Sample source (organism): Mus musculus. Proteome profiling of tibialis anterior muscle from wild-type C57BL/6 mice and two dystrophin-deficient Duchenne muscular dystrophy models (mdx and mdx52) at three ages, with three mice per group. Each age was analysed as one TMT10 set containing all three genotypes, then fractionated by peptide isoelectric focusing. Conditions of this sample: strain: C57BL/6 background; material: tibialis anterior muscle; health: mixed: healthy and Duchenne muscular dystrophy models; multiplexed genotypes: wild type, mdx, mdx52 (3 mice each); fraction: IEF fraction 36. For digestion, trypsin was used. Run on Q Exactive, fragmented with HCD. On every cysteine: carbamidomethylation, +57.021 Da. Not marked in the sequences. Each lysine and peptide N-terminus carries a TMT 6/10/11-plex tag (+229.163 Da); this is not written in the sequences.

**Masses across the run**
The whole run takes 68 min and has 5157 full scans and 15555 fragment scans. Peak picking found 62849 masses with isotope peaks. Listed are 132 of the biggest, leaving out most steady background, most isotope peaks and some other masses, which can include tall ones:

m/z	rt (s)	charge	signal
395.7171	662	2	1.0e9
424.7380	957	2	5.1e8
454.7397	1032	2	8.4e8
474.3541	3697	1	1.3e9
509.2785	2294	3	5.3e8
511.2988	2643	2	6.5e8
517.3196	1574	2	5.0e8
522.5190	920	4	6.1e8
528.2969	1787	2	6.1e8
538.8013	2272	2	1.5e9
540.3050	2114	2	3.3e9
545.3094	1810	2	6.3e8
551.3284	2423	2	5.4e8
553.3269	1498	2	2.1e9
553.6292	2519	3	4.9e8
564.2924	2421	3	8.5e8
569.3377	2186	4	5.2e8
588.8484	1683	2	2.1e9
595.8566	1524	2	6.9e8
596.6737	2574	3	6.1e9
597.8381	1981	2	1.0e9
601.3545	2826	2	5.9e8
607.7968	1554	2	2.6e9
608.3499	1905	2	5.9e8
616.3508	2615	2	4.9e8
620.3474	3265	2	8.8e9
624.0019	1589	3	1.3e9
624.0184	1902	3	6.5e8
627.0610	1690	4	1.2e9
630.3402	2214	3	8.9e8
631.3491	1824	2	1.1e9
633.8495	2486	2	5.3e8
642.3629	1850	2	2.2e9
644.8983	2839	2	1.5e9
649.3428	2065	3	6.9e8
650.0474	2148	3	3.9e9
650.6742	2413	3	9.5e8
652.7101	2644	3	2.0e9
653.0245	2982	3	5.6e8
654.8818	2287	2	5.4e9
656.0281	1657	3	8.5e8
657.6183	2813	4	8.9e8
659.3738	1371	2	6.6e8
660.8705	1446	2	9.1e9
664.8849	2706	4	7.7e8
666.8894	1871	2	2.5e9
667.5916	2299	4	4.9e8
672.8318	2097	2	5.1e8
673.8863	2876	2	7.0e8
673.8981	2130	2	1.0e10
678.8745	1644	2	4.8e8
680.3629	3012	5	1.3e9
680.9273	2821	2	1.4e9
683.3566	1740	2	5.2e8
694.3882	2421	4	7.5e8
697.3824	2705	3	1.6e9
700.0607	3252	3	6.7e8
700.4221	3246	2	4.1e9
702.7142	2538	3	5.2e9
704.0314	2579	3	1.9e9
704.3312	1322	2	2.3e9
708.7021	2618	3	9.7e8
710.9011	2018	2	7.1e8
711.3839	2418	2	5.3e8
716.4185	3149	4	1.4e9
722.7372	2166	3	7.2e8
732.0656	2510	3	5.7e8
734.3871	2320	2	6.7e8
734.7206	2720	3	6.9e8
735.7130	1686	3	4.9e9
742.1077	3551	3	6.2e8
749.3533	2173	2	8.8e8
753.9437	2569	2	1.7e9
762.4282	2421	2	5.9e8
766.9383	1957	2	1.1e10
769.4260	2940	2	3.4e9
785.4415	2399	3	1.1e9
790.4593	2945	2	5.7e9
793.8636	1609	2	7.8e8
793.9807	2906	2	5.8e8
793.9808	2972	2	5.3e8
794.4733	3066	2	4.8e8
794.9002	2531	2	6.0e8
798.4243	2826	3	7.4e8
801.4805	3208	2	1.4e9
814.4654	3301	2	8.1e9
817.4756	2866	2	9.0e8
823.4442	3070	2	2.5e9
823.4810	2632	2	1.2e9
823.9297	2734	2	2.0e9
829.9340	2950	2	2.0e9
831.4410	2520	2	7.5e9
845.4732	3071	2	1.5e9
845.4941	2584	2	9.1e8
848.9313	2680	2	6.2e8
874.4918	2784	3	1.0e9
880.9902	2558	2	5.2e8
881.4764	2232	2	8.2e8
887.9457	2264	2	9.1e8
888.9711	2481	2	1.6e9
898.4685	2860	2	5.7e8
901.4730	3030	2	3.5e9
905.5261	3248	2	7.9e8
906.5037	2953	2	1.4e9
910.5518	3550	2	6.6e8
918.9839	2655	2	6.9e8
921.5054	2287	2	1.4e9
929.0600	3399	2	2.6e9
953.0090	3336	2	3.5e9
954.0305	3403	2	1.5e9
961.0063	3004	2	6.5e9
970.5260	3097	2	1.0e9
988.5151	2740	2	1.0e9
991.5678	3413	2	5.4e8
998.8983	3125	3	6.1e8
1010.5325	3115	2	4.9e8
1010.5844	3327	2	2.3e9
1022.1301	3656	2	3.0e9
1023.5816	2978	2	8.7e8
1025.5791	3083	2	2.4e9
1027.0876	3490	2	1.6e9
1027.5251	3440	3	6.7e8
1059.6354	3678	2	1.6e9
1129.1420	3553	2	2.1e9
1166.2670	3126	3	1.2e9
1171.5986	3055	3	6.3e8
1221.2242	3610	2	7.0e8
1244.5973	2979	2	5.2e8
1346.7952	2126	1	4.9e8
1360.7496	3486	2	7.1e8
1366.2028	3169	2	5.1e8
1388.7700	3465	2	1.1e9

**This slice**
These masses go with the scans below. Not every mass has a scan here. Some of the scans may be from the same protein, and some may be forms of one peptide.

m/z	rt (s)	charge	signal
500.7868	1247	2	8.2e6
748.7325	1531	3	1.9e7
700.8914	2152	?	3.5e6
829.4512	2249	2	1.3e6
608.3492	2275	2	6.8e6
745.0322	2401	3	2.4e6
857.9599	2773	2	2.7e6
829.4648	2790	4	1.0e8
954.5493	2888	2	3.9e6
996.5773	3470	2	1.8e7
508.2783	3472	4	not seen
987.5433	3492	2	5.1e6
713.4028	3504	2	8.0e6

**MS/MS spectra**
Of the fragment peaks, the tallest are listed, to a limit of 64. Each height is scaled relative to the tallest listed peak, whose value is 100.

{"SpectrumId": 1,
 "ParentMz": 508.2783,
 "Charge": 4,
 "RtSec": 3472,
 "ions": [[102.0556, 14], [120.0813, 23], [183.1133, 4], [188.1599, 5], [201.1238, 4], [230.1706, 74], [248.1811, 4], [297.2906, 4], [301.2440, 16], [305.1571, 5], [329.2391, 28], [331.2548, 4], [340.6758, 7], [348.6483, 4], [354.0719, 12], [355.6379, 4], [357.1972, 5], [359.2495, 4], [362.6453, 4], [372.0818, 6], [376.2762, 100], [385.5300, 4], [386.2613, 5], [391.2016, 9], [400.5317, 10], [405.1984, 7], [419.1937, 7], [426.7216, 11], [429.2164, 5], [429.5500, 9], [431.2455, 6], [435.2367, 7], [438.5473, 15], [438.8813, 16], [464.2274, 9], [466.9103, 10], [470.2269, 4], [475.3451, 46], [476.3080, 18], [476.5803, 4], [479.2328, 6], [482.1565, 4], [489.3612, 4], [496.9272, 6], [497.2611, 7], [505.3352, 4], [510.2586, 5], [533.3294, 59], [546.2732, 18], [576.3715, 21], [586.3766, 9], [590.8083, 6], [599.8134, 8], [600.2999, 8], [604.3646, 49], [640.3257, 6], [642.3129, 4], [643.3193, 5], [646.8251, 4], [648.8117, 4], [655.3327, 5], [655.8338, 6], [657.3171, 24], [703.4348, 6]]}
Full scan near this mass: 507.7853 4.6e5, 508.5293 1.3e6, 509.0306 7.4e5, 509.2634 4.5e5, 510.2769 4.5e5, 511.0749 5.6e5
Fragment matches: 376.2762 -> y1 +K | 475.3451 -> y2 +V | 599.8134 -> y8++ | 329.2391 -> b1 +V | 476.3080 -> b2 +F | 533.3294 -> b3 +G | 604.3646 -> b4 +A | 703.4348 -> b5 +V | 359.2495 -> y1-NH3 | 586.3766 -> y3-H2O | 590.8083 -> y8-H2O++ | 655.3327 -> y9-H2O++ | 301.2440 -> a1 | 505.3352 -> a3 | 576.3715 -> a4 | 183.1133 -> internal-SL-H2O | 201.1238 -> internal-SL | 482.1565 -> internal-SLE[Cation:Ca]N | 102.0556 -> immonium E | 120.0813 -> immonium F | 230.1706 -> tag ion | 655.8338 -> y9-H2O++ 13C
Ranking:
- VFGAVESLENLEVK with a calcium ion in place of two protons (+37.947 Da) (unlocalised): 0.90
Source protein: Nuclear pore membrane glycoprotein 210 (Nup210, Q9QY81)

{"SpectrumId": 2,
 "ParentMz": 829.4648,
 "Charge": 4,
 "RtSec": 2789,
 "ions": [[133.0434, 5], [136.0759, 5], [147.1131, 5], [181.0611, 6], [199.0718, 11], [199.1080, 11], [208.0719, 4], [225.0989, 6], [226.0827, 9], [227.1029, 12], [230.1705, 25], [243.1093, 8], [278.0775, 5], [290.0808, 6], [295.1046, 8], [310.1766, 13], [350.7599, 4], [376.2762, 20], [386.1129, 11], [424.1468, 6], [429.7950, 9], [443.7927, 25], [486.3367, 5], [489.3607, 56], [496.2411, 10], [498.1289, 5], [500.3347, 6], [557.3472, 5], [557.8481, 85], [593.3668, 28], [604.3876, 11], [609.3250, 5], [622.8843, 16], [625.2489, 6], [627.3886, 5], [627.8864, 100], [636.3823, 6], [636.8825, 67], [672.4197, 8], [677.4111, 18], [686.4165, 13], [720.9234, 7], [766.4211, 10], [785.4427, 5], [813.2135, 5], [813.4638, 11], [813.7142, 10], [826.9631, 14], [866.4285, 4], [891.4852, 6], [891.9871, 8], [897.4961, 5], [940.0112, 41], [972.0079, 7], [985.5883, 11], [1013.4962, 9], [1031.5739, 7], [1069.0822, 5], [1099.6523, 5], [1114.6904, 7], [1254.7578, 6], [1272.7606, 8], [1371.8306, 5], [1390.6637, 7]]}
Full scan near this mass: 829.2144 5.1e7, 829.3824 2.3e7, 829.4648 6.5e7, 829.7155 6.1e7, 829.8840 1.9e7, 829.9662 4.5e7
Fragment matches: 376.2762 -> y1 +K | 489.3607 -> y2 +I | 604.3876 -> y3 +D | 985.5883 -> y7 | 627.8864 -> y9++ +LR | 720.9234 -> y11++ +AD | 785.4427 -> y12++ +E | 972.0079 -> y15++ +PEM[Oxidation] | 350.7599 -> b2++ +LK | 443.7927 -> b4++ +GE | 500.3347 -> b5++ +I | 1114.6904 -> b6 +D | 557.8481 -> b6++ | 593.3668 -> b7++ +A | 1272.7606 -> b8 +S | 636.8825 -> b8++ | 1371.8306 -> b9 +V | 686.4165 -> b9++ | 940.0112 -> y15-CH4SO++ | 677.4111 -> b9-H2O++ | 813.2135 -> prec-CH4SO++++ | 199.1080 -> internal-PE-CO | 227.1029 -> internal-PE | 230.1705 -> tag ion | 813.4638 -> prec-CH4SO++++ 13C | 813.7142 -> prec-CH4SO++++ 13C2
Ranking:
- LKGEIDASVPEM[Oxidation]EADLRGPQVDIK picked at isotope +1: 0.80
- LKGEIDASVP[Oxidation]EMEADLRGPQVDIK picked at isotope +1: 0.15
Too few site-determining ions to place the modification firmly.
Source protein: AHNAK nucleoprotein (Ahnak, E9Q616)

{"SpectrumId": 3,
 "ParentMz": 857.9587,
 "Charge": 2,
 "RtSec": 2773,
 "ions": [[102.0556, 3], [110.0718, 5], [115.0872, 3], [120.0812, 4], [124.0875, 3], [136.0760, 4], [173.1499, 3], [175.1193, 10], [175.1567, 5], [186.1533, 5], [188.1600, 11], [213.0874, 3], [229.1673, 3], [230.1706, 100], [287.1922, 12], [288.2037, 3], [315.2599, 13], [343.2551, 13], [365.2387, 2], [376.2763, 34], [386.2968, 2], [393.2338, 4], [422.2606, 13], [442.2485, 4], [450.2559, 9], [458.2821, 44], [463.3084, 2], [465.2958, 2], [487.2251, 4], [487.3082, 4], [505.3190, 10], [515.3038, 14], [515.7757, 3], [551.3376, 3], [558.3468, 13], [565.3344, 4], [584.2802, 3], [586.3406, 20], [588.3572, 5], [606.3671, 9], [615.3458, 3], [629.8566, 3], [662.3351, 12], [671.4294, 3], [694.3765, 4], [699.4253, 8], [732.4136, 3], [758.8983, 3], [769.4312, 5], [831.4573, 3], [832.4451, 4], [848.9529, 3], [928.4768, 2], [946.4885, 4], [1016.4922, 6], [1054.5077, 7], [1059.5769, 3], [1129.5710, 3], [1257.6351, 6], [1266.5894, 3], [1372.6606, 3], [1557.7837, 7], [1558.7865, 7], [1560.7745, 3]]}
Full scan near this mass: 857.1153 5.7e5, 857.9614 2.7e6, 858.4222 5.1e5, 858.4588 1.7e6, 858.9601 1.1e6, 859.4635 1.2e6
Fragment matches: 376.2763 -> y1 +K | 505.3190 -> y2 +E | 606.3671 -> y3 +T | 769.4312 -> y4 +Y | 1016.4922 -> y6 +CS | 1129.5710 -> y7 +L | 1257.6351 -> y9 +GA | 1372.6606 -> y10 +D | 343.2551 -> b1 +L | 458.2821 -> b2 +D | 515.3038 -> b3 +G | 586.3406 -> b4 +A | 699.4253 -> b5 +L | 946.4885 -> b7 +CS | 588.3572 -> y3-H2O | 928.4768 -> b7-H2O | 315.2599 -> a1 | 487.3082 -> a3 | 558.3468 -> a4 | 671.4294 -> a5 | 848.9529 -> prec-H2O++ | 102.0556 -> immonium E | 136.0760 -> immonium Y | 230.1706 -> tag ion
Ranking:
- LDGALCSYTEK: 0.99
Source protein: Uridine phosphorylase 1 (Upp1, P52624)

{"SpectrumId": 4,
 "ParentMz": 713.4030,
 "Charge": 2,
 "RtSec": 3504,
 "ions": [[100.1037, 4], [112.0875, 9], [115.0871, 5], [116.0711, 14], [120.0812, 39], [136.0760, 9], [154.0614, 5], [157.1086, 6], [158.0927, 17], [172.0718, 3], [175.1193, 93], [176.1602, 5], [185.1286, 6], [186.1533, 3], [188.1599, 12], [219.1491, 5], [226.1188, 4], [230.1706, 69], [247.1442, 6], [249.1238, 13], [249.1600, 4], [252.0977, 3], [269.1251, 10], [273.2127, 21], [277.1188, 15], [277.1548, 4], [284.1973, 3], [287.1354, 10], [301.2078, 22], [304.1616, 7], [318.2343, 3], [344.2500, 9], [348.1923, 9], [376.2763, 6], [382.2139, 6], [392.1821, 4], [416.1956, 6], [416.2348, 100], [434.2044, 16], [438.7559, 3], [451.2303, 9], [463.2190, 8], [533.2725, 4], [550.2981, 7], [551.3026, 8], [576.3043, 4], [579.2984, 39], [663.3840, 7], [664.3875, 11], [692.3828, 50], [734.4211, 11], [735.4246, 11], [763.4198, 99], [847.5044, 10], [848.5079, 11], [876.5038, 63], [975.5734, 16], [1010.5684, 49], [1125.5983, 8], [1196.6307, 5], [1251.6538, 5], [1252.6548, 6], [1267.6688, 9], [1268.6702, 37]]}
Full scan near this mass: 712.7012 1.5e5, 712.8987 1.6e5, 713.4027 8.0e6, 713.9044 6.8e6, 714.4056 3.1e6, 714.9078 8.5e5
Fragment matches: 175.1193 -> y1 +R | 304.1616 -> y2 +E | 451.2303 -> y3 +F | 550.2981 -> y4 +V | 663.3840 -> y5 +L | 734.4211 -> y6 +A | 847.5044 -> y7 +L | 1010.5684 -> y8 +Y | 1125.5983 -> y9 +D | 301.2078 -> b1 +A | 416.2348 -> b2 +D | 579.2984 -> b3 +Y | 692.3828 -> b4 +L | 763.4198 -> b5 +A | 876.5038 -> b6 +L | 975.5734 -> b7 +V | 157.1086 -> y1-H2O | 158.0927 -> y1-NH3 | 287.1354 -> y2-NH3 | 434.2044 -> y3-NH3 | 533.2725 -> y4-NH3 | 273.2127 -> a1 | 551.3026 -> a3 | 664.3875 -> a4 | 735.4246 -> a5 | 848.5079 -> a6 | 185.1286 -> internal-LA | 219.1491 -> internal-VF-CO | 247.1442 -> internal-VF | 249.1238 -> internal-FE-CO | 249.1600 -> internal-YL-CO | 277.1188 -> internal-FE | 277.1548 -> internal-YL | 284.1973 -> internal-ALV | 348.1923 -> internal-YLA | 392.1821 -> internal-DYL | 463.2190 -> internal-DYLA | 112.0875 -> immonium R-NH3 | 120.0812 -> immonium F | 136.0760 -> immonium Y | 230.1706 -> tag ion
Ranking:
- ADYLALVFER: 0.99
Source protein: Sulfhydryl oxidase 1 (Qsox1, Q8BND5)

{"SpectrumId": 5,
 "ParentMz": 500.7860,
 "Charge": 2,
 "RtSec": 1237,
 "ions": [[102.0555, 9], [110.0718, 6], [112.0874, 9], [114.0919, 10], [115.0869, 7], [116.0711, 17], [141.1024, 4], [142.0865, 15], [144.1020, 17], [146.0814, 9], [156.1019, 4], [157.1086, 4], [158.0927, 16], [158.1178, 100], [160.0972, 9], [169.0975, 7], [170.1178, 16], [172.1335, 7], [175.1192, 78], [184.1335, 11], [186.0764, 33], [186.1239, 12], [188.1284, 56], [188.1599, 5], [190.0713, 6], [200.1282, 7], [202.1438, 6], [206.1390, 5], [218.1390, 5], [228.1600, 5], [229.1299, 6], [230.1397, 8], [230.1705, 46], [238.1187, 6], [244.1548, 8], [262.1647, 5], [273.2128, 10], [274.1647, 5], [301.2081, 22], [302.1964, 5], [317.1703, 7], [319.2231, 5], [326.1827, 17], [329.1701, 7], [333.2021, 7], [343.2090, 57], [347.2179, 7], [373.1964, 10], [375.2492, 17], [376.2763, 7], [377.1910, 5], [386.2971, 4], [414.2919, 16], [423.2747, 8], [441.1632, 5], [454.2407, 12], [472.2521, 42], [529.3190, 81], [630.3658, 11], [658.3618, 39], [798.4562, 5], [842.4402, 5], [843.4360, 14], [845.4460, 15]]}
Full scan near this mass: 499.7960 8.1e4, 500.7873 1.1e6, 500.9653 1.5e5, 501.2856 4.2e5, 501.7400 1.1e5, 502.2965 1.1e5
Fragment matches: 175.1192 -> y1 +R | 343.2090 -> y3 +PA | 472.2521 -> y4 +E | 301.2081 -> b1 +A | 414.2919 -> b2 +L | 529.3190 -> b3 +D | 658.3618 -> b4 +E | 157.1086 -> y1-H2O | 158.0927 -> y1-NH3 | 229.1299 -> y2-NH3 | 326.1827 -> y3-NH3 | 454.2407 -> y4-H2O | 273.2128 -> a1 | 386.2971 -> a2 | 630.3658 -> a4 | 102.0555 -> immonium E | 112.0874 -> immonium R-NH3 | 230.1705 -> tag ion
Ranking:
- ALDEPAR: 0.95
Source protein: Muscular LMNA-interacting protein (Mlip, Q5FW52)

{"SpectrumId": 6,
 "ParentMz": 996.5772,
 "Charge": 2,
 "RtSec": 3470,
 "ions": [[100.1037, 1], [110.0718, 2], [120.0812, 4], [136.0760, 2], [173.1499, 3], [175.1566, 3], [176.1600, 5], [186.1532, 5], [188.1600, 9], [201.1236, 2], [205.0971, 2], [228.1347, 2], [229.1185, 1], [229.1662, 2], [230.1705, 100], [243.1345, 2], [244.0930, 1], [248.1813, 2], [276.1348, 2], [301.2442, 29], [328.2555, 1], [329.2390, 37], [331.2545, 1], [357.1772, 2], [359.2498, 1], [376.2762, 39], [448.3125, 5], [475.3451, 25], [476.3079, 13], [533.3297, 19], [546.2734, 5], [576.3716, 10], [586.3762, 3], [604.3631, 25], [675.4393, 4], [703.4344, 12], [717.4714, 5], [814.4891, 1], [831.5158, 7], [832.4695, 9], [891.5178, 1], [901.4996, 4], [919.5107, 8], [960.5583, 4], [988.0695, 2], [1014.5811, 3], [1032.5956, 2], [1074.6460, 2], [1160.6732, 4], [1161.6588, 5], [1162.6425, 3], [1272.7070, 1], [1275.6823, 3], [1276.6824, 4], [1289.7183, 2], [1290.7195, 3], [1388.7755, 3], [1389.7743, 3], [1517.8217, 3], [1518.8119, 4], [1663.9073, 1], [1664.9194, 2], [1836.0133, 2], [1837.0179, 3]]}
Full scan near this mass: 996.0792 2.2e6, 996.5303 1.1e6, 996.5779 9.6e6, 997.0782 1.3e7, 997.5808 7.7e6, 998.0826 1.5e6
Compared with scan 1, the neutral mass is about 37.94 Da lighter. Recurring here: that scan's b1, b2, b3, b4, b5, y1 and y2.
Fragment matches: 376.2762 -> y1 +K | 475.3451 -> y2 +V | 717.4714 -> y4 +LE | 831.5158 -> y5 +N | 960.5583 -> y6 +E | 1160.6732 -> y8 +SL | 1289.7183 -> y9 +E | 1663.9073 -> y13 | 329.2390 -> b1 +V | 476.3079 -> b2 +F | 533.3297 -> b3 +G | 604.3631 -> b4 +A | 703.4344 -> b5 +V | 919.5107 -> b7 +ES | 1032.5956 -> b8 +L | 1275.6823 -> b10 +EN | 1388.7755 -> b11 +L | 359.2498 -> y1-NH3 | 586.3762 -> y3-H2O | 814.4891 -> y5-NH3 | 901.4996 -> b7-H2O | 1014.5811 -> b8-H2O | 301.2442 -> a1 | 448.3125 -> a2 | 576.3716 -> a4 | 675.4393 -> a5 | 891.5178 -> a7 | 988.0695 -> prec-NH3++ | 201.1236 -> internal-SL | 205.0971 -> internal-FG | 228.1347 -> internal-NL | 229.1185 -> internal-VE | 243.1345 -> internal-LE | 244.0930 -> internal-EN | 276.1348 -> internal-FGA | 357.1772 -> internal-LEN | 120.0812 -> immonium F | 230.1705 -> tag ion | 1276.6824 -> b10 13C | 1290.7195 -> y9 13C | 1389.7743 -> b11 13C | 1664.9194 -> y13 13C
Ranking:
- VFGAVESLENLEVK: 0.99
Source protein: Nuclear pore membrane glycoprotein 210 (Nup210, Q9QY81)

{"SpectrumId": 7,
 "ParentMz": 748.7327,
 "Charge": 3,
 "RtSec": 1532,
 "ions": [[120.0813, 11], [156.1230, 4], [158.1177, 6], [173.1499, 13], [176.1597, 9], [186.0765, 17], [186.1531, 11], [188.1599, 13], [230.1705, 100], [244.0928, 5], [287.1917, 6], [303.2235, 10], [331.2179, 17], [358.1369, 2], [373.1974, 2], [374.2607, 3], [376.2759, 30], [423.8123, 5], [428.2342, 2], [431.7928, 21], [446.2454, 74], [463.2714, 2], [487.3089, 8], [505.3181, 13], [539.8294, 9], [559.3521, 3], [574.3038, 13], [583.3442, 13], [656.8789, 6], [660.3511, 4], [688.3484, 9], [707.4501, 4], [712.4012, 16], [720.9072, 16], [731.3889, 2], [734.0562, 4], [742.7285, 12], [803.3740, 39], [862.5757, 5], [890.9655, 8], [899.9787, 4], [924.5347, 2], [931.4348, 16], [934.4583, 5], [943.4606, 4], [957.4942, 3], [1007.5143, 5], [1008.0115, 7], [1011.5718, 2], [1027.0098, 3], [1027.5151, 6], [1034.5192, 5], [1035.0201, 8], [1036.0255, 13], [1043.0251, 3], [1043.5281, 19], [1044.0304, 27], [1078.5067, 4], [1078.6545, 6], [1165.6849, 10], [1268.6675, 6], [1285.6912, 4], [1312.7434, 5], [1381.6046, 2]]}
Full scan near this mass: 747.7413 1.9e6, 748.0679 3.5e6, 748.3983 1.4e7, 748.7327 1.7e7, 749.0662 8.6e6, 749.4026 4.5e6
Fragment matches: 376.2759 -> y1 +K | 505.3181 -> y2 +E | 862.5757 -> y3 +K | 431.7928 -> y3++ | 1078.6545 -> y5 +SE | 539.8294 -> y5++ | 1165.6849 -> y6 +S | 583.3442 -> y6++ | 1312.7434 -> y7 +F | 656.8789 -> y7++ | 720.9072 -> y8++ +Q | 331.2179 -> b1 +T | 446.2454 -> b2 +D | 574.3038 -> b3 +Q | 688.3484 -> b4 +N | 803.3740 -> b5 +D | 931.4348 -> b6 +Q | 1078.5067 -> b7 +F | 1381.6046 -> b10 +SSE | 934.4583 -> b12++ +KE | 487.3089 -> y2-H2O | 712.4012 -> y8-NH3++ | 890.9655 -> y11-NH3++ | 428.2342 -> b2-H2O | 303.2235 -> a1 | 660.3511 -> a4 | 742.7285 -> prec-NH3+++ | 244.0928 -> internal-DQ | 358.1369 -> internal-DQN | 120.0813 -> immonium F | 230.1705 -> tag ion
Ranking:
- TDQNDQFSSEKEK picked at isotope +1: 0.99
Source protein: Myosin light chain kinase family, member 4 (Mylk4, A0A5F8MPR5)

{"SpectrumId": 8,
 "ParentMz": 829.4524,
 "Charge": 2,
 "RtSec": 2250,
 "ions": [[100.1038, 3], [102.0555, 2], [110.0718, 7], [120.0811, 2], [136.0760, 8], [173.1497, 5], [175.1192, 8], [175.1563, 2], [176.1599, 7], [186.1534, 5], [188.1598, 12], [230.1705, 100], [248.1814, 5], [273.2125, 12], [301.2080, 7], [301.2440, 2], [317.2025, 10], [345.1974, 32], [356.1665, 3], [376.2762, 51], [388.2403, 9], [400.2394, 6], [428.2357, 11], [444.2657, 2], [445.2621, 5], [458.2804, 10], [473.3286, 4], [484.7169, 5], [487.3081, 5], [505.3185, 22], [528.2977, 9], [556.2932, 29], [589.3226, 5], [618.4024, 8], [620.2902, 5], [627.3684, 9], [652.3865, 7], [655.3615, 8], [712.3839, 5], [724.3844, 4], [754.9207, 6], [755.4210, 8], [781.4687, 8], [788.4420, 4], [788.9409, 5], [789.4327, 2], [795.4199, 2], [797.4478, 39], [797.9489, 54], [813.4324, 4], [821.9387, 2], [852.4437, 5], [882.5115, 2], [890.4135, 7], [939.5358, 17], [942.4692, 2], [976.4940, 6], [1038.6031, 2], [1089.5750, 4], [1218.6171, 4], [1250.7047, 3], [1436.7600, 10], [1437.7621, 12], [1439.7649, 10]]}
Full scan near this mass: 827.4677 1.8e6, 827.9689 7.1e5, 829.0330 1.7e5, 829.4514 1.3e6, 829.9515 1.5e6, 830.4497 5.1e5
Fragment matches: 376.2762 -> y1 +K | 505.3185 -> y2 +E | 618.4024 -> y3 +I | 781.4687 -> y4 +Y | 882.5115 -> y5 +T | 939.5358 -> y6 +G | 1038.6031 -> y7 +V | 345.1974 -> b1 +D | 620.2902 -> b3 +M[Oxidation]Q | 487.3081 -> y2-H2O | 428.2357 -> b2-CH4SO | 556.2932 -> b3-CH4SO | 655.3615 -> b4-CH4SO | 712.3839 -> b5-CH4SO | 813.4324 -> b6-CH4SO | 976.4940 -> b7-CH4SO | 1089.5750 -> b8-CH4SO | 1218.6171 -> b9-CH4SO | 317.2025 -> a1 | 797.4478 -> prec-CH4SO++ | 102.0555 -> immonium E | 136.0760 -> immonium Y | 230.1705 -> tag ion | 797.9489 -> prec-CH4SO++ 13C
Ranking:
- DM[Oxidation]QVGTYIEK: 0.99
Source protein: NADH-ubiquinone oxidoreductase 75 kDa subunit, mitochondrial (Ndufs1, Q91VD9)

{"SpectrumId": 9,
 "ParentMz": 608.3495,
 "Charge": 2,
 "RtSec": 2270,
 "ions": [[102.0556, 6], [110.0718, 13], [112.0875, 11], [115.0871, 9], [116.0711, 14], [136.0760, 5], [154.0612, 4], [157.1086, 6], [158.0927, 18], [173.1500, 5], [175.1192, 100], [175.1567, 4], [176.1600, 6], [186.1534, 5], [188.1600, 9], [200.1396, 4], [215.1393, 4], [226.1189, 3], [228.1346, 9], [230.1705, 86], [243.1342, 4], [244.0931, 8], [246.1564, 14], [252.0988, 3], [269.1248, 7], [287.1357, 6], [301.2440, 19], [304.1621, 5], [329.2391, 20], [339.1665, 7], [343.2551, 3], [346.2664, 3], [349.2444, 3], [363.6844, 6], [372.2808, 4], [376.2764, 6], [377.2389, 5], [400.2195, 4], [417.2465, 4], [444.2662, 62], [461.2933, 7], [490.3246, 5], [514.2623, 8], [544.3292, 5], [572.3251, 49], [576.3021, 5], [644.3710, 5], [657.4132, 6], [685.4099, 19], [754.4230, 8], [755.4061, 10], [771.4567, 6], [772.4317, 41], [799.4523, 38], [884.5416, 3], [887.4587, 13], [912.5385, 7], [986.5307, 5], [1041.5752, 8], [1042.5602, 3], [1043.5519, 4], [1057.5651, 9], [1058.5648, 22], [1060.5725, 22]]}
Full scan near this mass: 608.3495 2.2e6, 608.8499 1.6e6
Fragment matches: 175.1192 -> y1 +R | 304.1621 -> y2 +E | 417.2465 -> y3 +L | 644.3710 -> y5 +LN | 772.4317 -> y6 +Q | 887.4587 -> y7 +D | 329.2391 -> b1 +V | 444.2662 -> b2 +D | 572.3251 -> b3 +Q | 685.4099 -> b4 +L | 799.4523 -> b5 +N | 912.5385 -> b6 +L | 1041.5752 -> b7 +E | 157.1086 -> y1-H2O | 158.0927 -> y1-NH3 | 287.1357 -> y2-NH3 | 400.2195 -> y3-NH3 | 514.2623 -> y4-NH3 | 754.4230 -> y6-H2O | 755.4061 -> y6-NH3 | 301.2440 -> a1 | 544.3292 -> a3 | 657.4132 -> a4 | 771.4567 -> a5 | 884.5416 -> a6 | 200.1396 -> internal-LN-CO | 215.1393 -> internal-LE-CO | 228.1346 -> internal-LN | 243.1342 -> internal-LE | 244.0931 -> internal-DQ | 102.0556 -> immonium E | 112.0875 -> immonium R-NH3 | 230.1705 -> tag ion
Ranking:
- VDQLNLER: 0.99
Source protein: Phosphatidylinositol 3,4,5-trisphosphate 5-phosphatase 2 (Inppl1, Q6P549)

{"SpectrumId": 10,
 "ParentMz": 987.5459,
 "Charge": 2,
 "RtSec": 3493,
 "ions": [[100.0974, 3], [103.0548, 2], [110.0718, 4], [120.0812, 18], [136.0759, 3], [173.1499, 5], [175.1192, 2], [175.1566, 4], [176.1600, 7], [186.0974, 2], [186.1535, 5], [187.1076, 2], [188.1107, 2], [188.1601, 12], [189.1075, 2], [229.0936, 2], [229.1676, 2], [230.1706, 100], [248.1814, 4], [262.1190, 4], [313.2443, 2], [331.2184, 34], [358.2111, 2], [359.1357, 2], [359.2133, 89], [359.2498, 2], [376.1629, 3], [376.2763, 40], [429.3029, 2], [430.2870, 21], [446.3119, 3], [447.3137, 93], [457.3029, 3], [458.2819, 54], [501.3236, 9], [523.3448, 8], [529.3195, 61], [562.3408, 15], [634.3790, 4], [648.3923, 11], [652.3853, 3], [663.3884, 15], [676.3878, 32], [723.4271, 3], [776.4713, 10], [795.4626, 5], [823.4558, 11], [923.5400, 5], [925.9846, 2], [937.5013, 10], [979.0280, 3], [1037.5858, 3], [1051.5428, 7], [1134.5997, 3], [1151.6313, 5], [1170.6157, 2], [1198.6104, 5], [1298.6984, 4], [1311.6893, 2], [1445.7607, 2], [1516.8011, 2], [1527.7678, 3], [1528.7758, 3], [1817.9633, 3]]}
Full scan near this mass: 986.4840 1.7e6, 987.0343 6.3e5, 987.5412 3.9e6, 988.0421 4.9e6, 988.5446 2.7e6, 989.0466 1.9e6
Fragment matches: 376.2763 -> y1 +K | 447.3137 -> y2 +A | 562.3408 -> y3 +D | 663.3884 -> y4 +T | 776.4713 -> y5 +L | 923.5400 -> y6 +F | 1037.5858 -> y7 +N | 1151.6313 -> y8 +N | 1298.6984 -> y9 +F | 1445.7607 -> y10 +F | 1516.8011 -> y11 +A | 359.2133 -> b1 +E | 458.2819 -> b2 +V | 529.3195 -> b3 +A | 676.3878 -> b4 +F | 823.4558 -> b5 +F | 937.5013 -> b6 +N | 1051.5428 -> b7 +N | 1198.6104 -> b8 +F | 1311.6893 -> b9 +L | 1527.7678 -> b11 +TD | 359.2498 -> y1-NH3 | 429.3029 -> y2-H2O | 1134.5997 -> y8-NH3 | 331.2184 -> a1 | 430.2870 -> a2 | 501.3236 -> a3 | 648.3923 -> a4 | 795.4626 -> a5 | 1170.6157 -> a8 | 979.0280 -> prec-NH3++ | 229.0936 -> internal-NN | 262.1190 -> internal-FN | 376.1629 -> internal-FNN | 120.0812 -> immonium F | 230.1706 -> tag ion | 1528.7758 -> b11 13C
Ranking:
- EVAFFNNFLTDAK: 0.99
Source protein: Serrate RNA effector molecule homolog (Srrt, Q99MR6)

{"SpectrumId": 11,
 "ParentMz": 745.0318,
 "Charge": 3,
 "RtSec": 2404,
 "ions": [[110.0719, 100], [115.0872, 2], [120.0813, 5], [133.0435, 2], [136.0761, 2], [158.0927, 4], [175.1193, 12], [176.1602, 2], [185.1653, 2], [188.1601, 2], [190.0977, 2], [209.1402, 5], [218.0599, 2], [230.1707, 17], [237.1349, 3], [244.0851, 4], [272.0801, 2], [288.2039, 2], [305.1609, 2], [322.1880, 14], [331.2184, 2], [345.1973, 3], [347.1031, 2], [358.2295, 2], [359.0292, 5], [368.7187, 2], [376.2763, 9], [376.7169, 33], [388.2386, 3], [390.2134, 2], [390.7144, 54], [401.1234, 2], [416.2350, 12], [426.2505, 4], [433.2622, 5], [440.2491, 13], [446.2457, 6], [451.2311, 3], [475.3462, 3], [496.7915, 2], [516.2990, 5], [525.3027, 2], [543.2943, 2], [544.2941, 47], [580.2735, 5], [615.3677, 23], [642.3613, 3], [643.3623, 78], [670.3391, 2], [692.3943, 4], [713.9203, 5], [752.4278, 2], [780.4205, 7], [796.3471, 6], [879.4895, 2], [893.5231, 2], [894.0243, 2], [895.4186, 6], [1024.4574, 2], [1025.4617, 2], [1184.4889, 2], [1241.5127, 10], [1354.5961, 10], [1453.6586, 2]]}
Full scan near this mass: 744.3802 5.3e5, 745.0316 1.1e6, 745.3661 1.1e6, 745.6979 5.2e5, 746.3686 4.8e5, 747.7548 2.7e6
Fragment matches: 175.1193 -> y1 +R | 322.1880 -> y2 +F | 451.2311 -> y3 +E | 580.2735 -> y4 +E | 796.3471 -> y6 +SE | 895.4186 -> y7 +V | 1024.4574 -> y8 +E | 1184.4889 -> y9 +C | 1241.5127 -> y10 +G | 1354.5961 -> y11 +L | 1453.6586 -> y12 +V | 416.2350 -> b2 +GE | 544.2941 -> b3 +Q | 643.3623 -> b4 +V | 780.4205 -> b5 +H | 390.7144 -> b5++ | 879.4895 -> b6 +V | 440.2491 -> b6++ | 496.7915 -> b7++ +L | 525.3027 -> b8++ +G | 158.0927 -> y1-NH3 | 305.1609 -> y2-NH3 | 388.2386 -> a2 | 516.2990 -> a3 | 615.3677 -> a4 | 752.4278 -> a5 | 209.1402 -> internal-VH-CO | 218.0599 -> internal-GC | 237.1349 -> internal-VH | 347.1031 -> internal-GCE | 110.0719 -> immonium H | 120.0813 -> immonium F | 133.0435 -> immonium C(cam) | 230.1707 -> tag ion | 1025.4617 -> y8 13C
Ranking:
- GEQVHVLGCEVSEEEFR: 0.99
Source protein: Elongator complex protein 5 (Elp5, Q99L85)

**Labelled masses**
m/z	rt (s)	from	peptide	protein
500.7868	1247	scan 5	ALDEPAR	Mlip
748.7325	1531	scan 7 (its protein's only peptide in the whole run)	TDQNDQFSSEKEK picked at isotope +1	Mylk4 (rests on one peptide)
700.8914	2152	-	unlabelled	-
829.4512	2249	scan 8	DM[Oxidation]QVGTYIEK	Ndufs1
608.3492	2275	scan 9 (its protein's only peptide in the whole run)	VDQLNLER	Inppl1 (rests on one peptide)
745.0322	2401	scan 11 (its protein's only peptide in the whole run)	GEQVHVLGCEVSEEEFR	Elp5 (rests on one peptide)
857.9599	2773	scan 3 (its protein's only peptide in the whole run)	LDGALCSYTEK	Upp1 (rests on one peptide)
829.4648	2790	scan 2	LKGEIDASVPEM[Oxidation]EADLRGPQVDIK picked at isotope +1 (site uncertain)	Ahnak
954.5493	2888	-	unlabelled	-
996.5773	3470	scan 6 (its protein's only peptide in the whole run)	VFGAVESLENLEVK	Nup210 (rests on one peptide)
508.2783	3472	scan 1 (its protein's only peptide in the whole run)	VFGAVESLENLEVK with a calcium ion in place of two protons (+37.947 Da); the site is not settled	Nup210 (rests on one peptide)
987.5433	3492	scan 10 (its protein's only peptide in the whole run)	EVAFFNNFLTDAK	Srrt (rests on one peptide)
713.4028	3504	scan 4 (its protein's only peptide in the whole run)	ADYLALVFER	Qsox1 (rests on one peptide)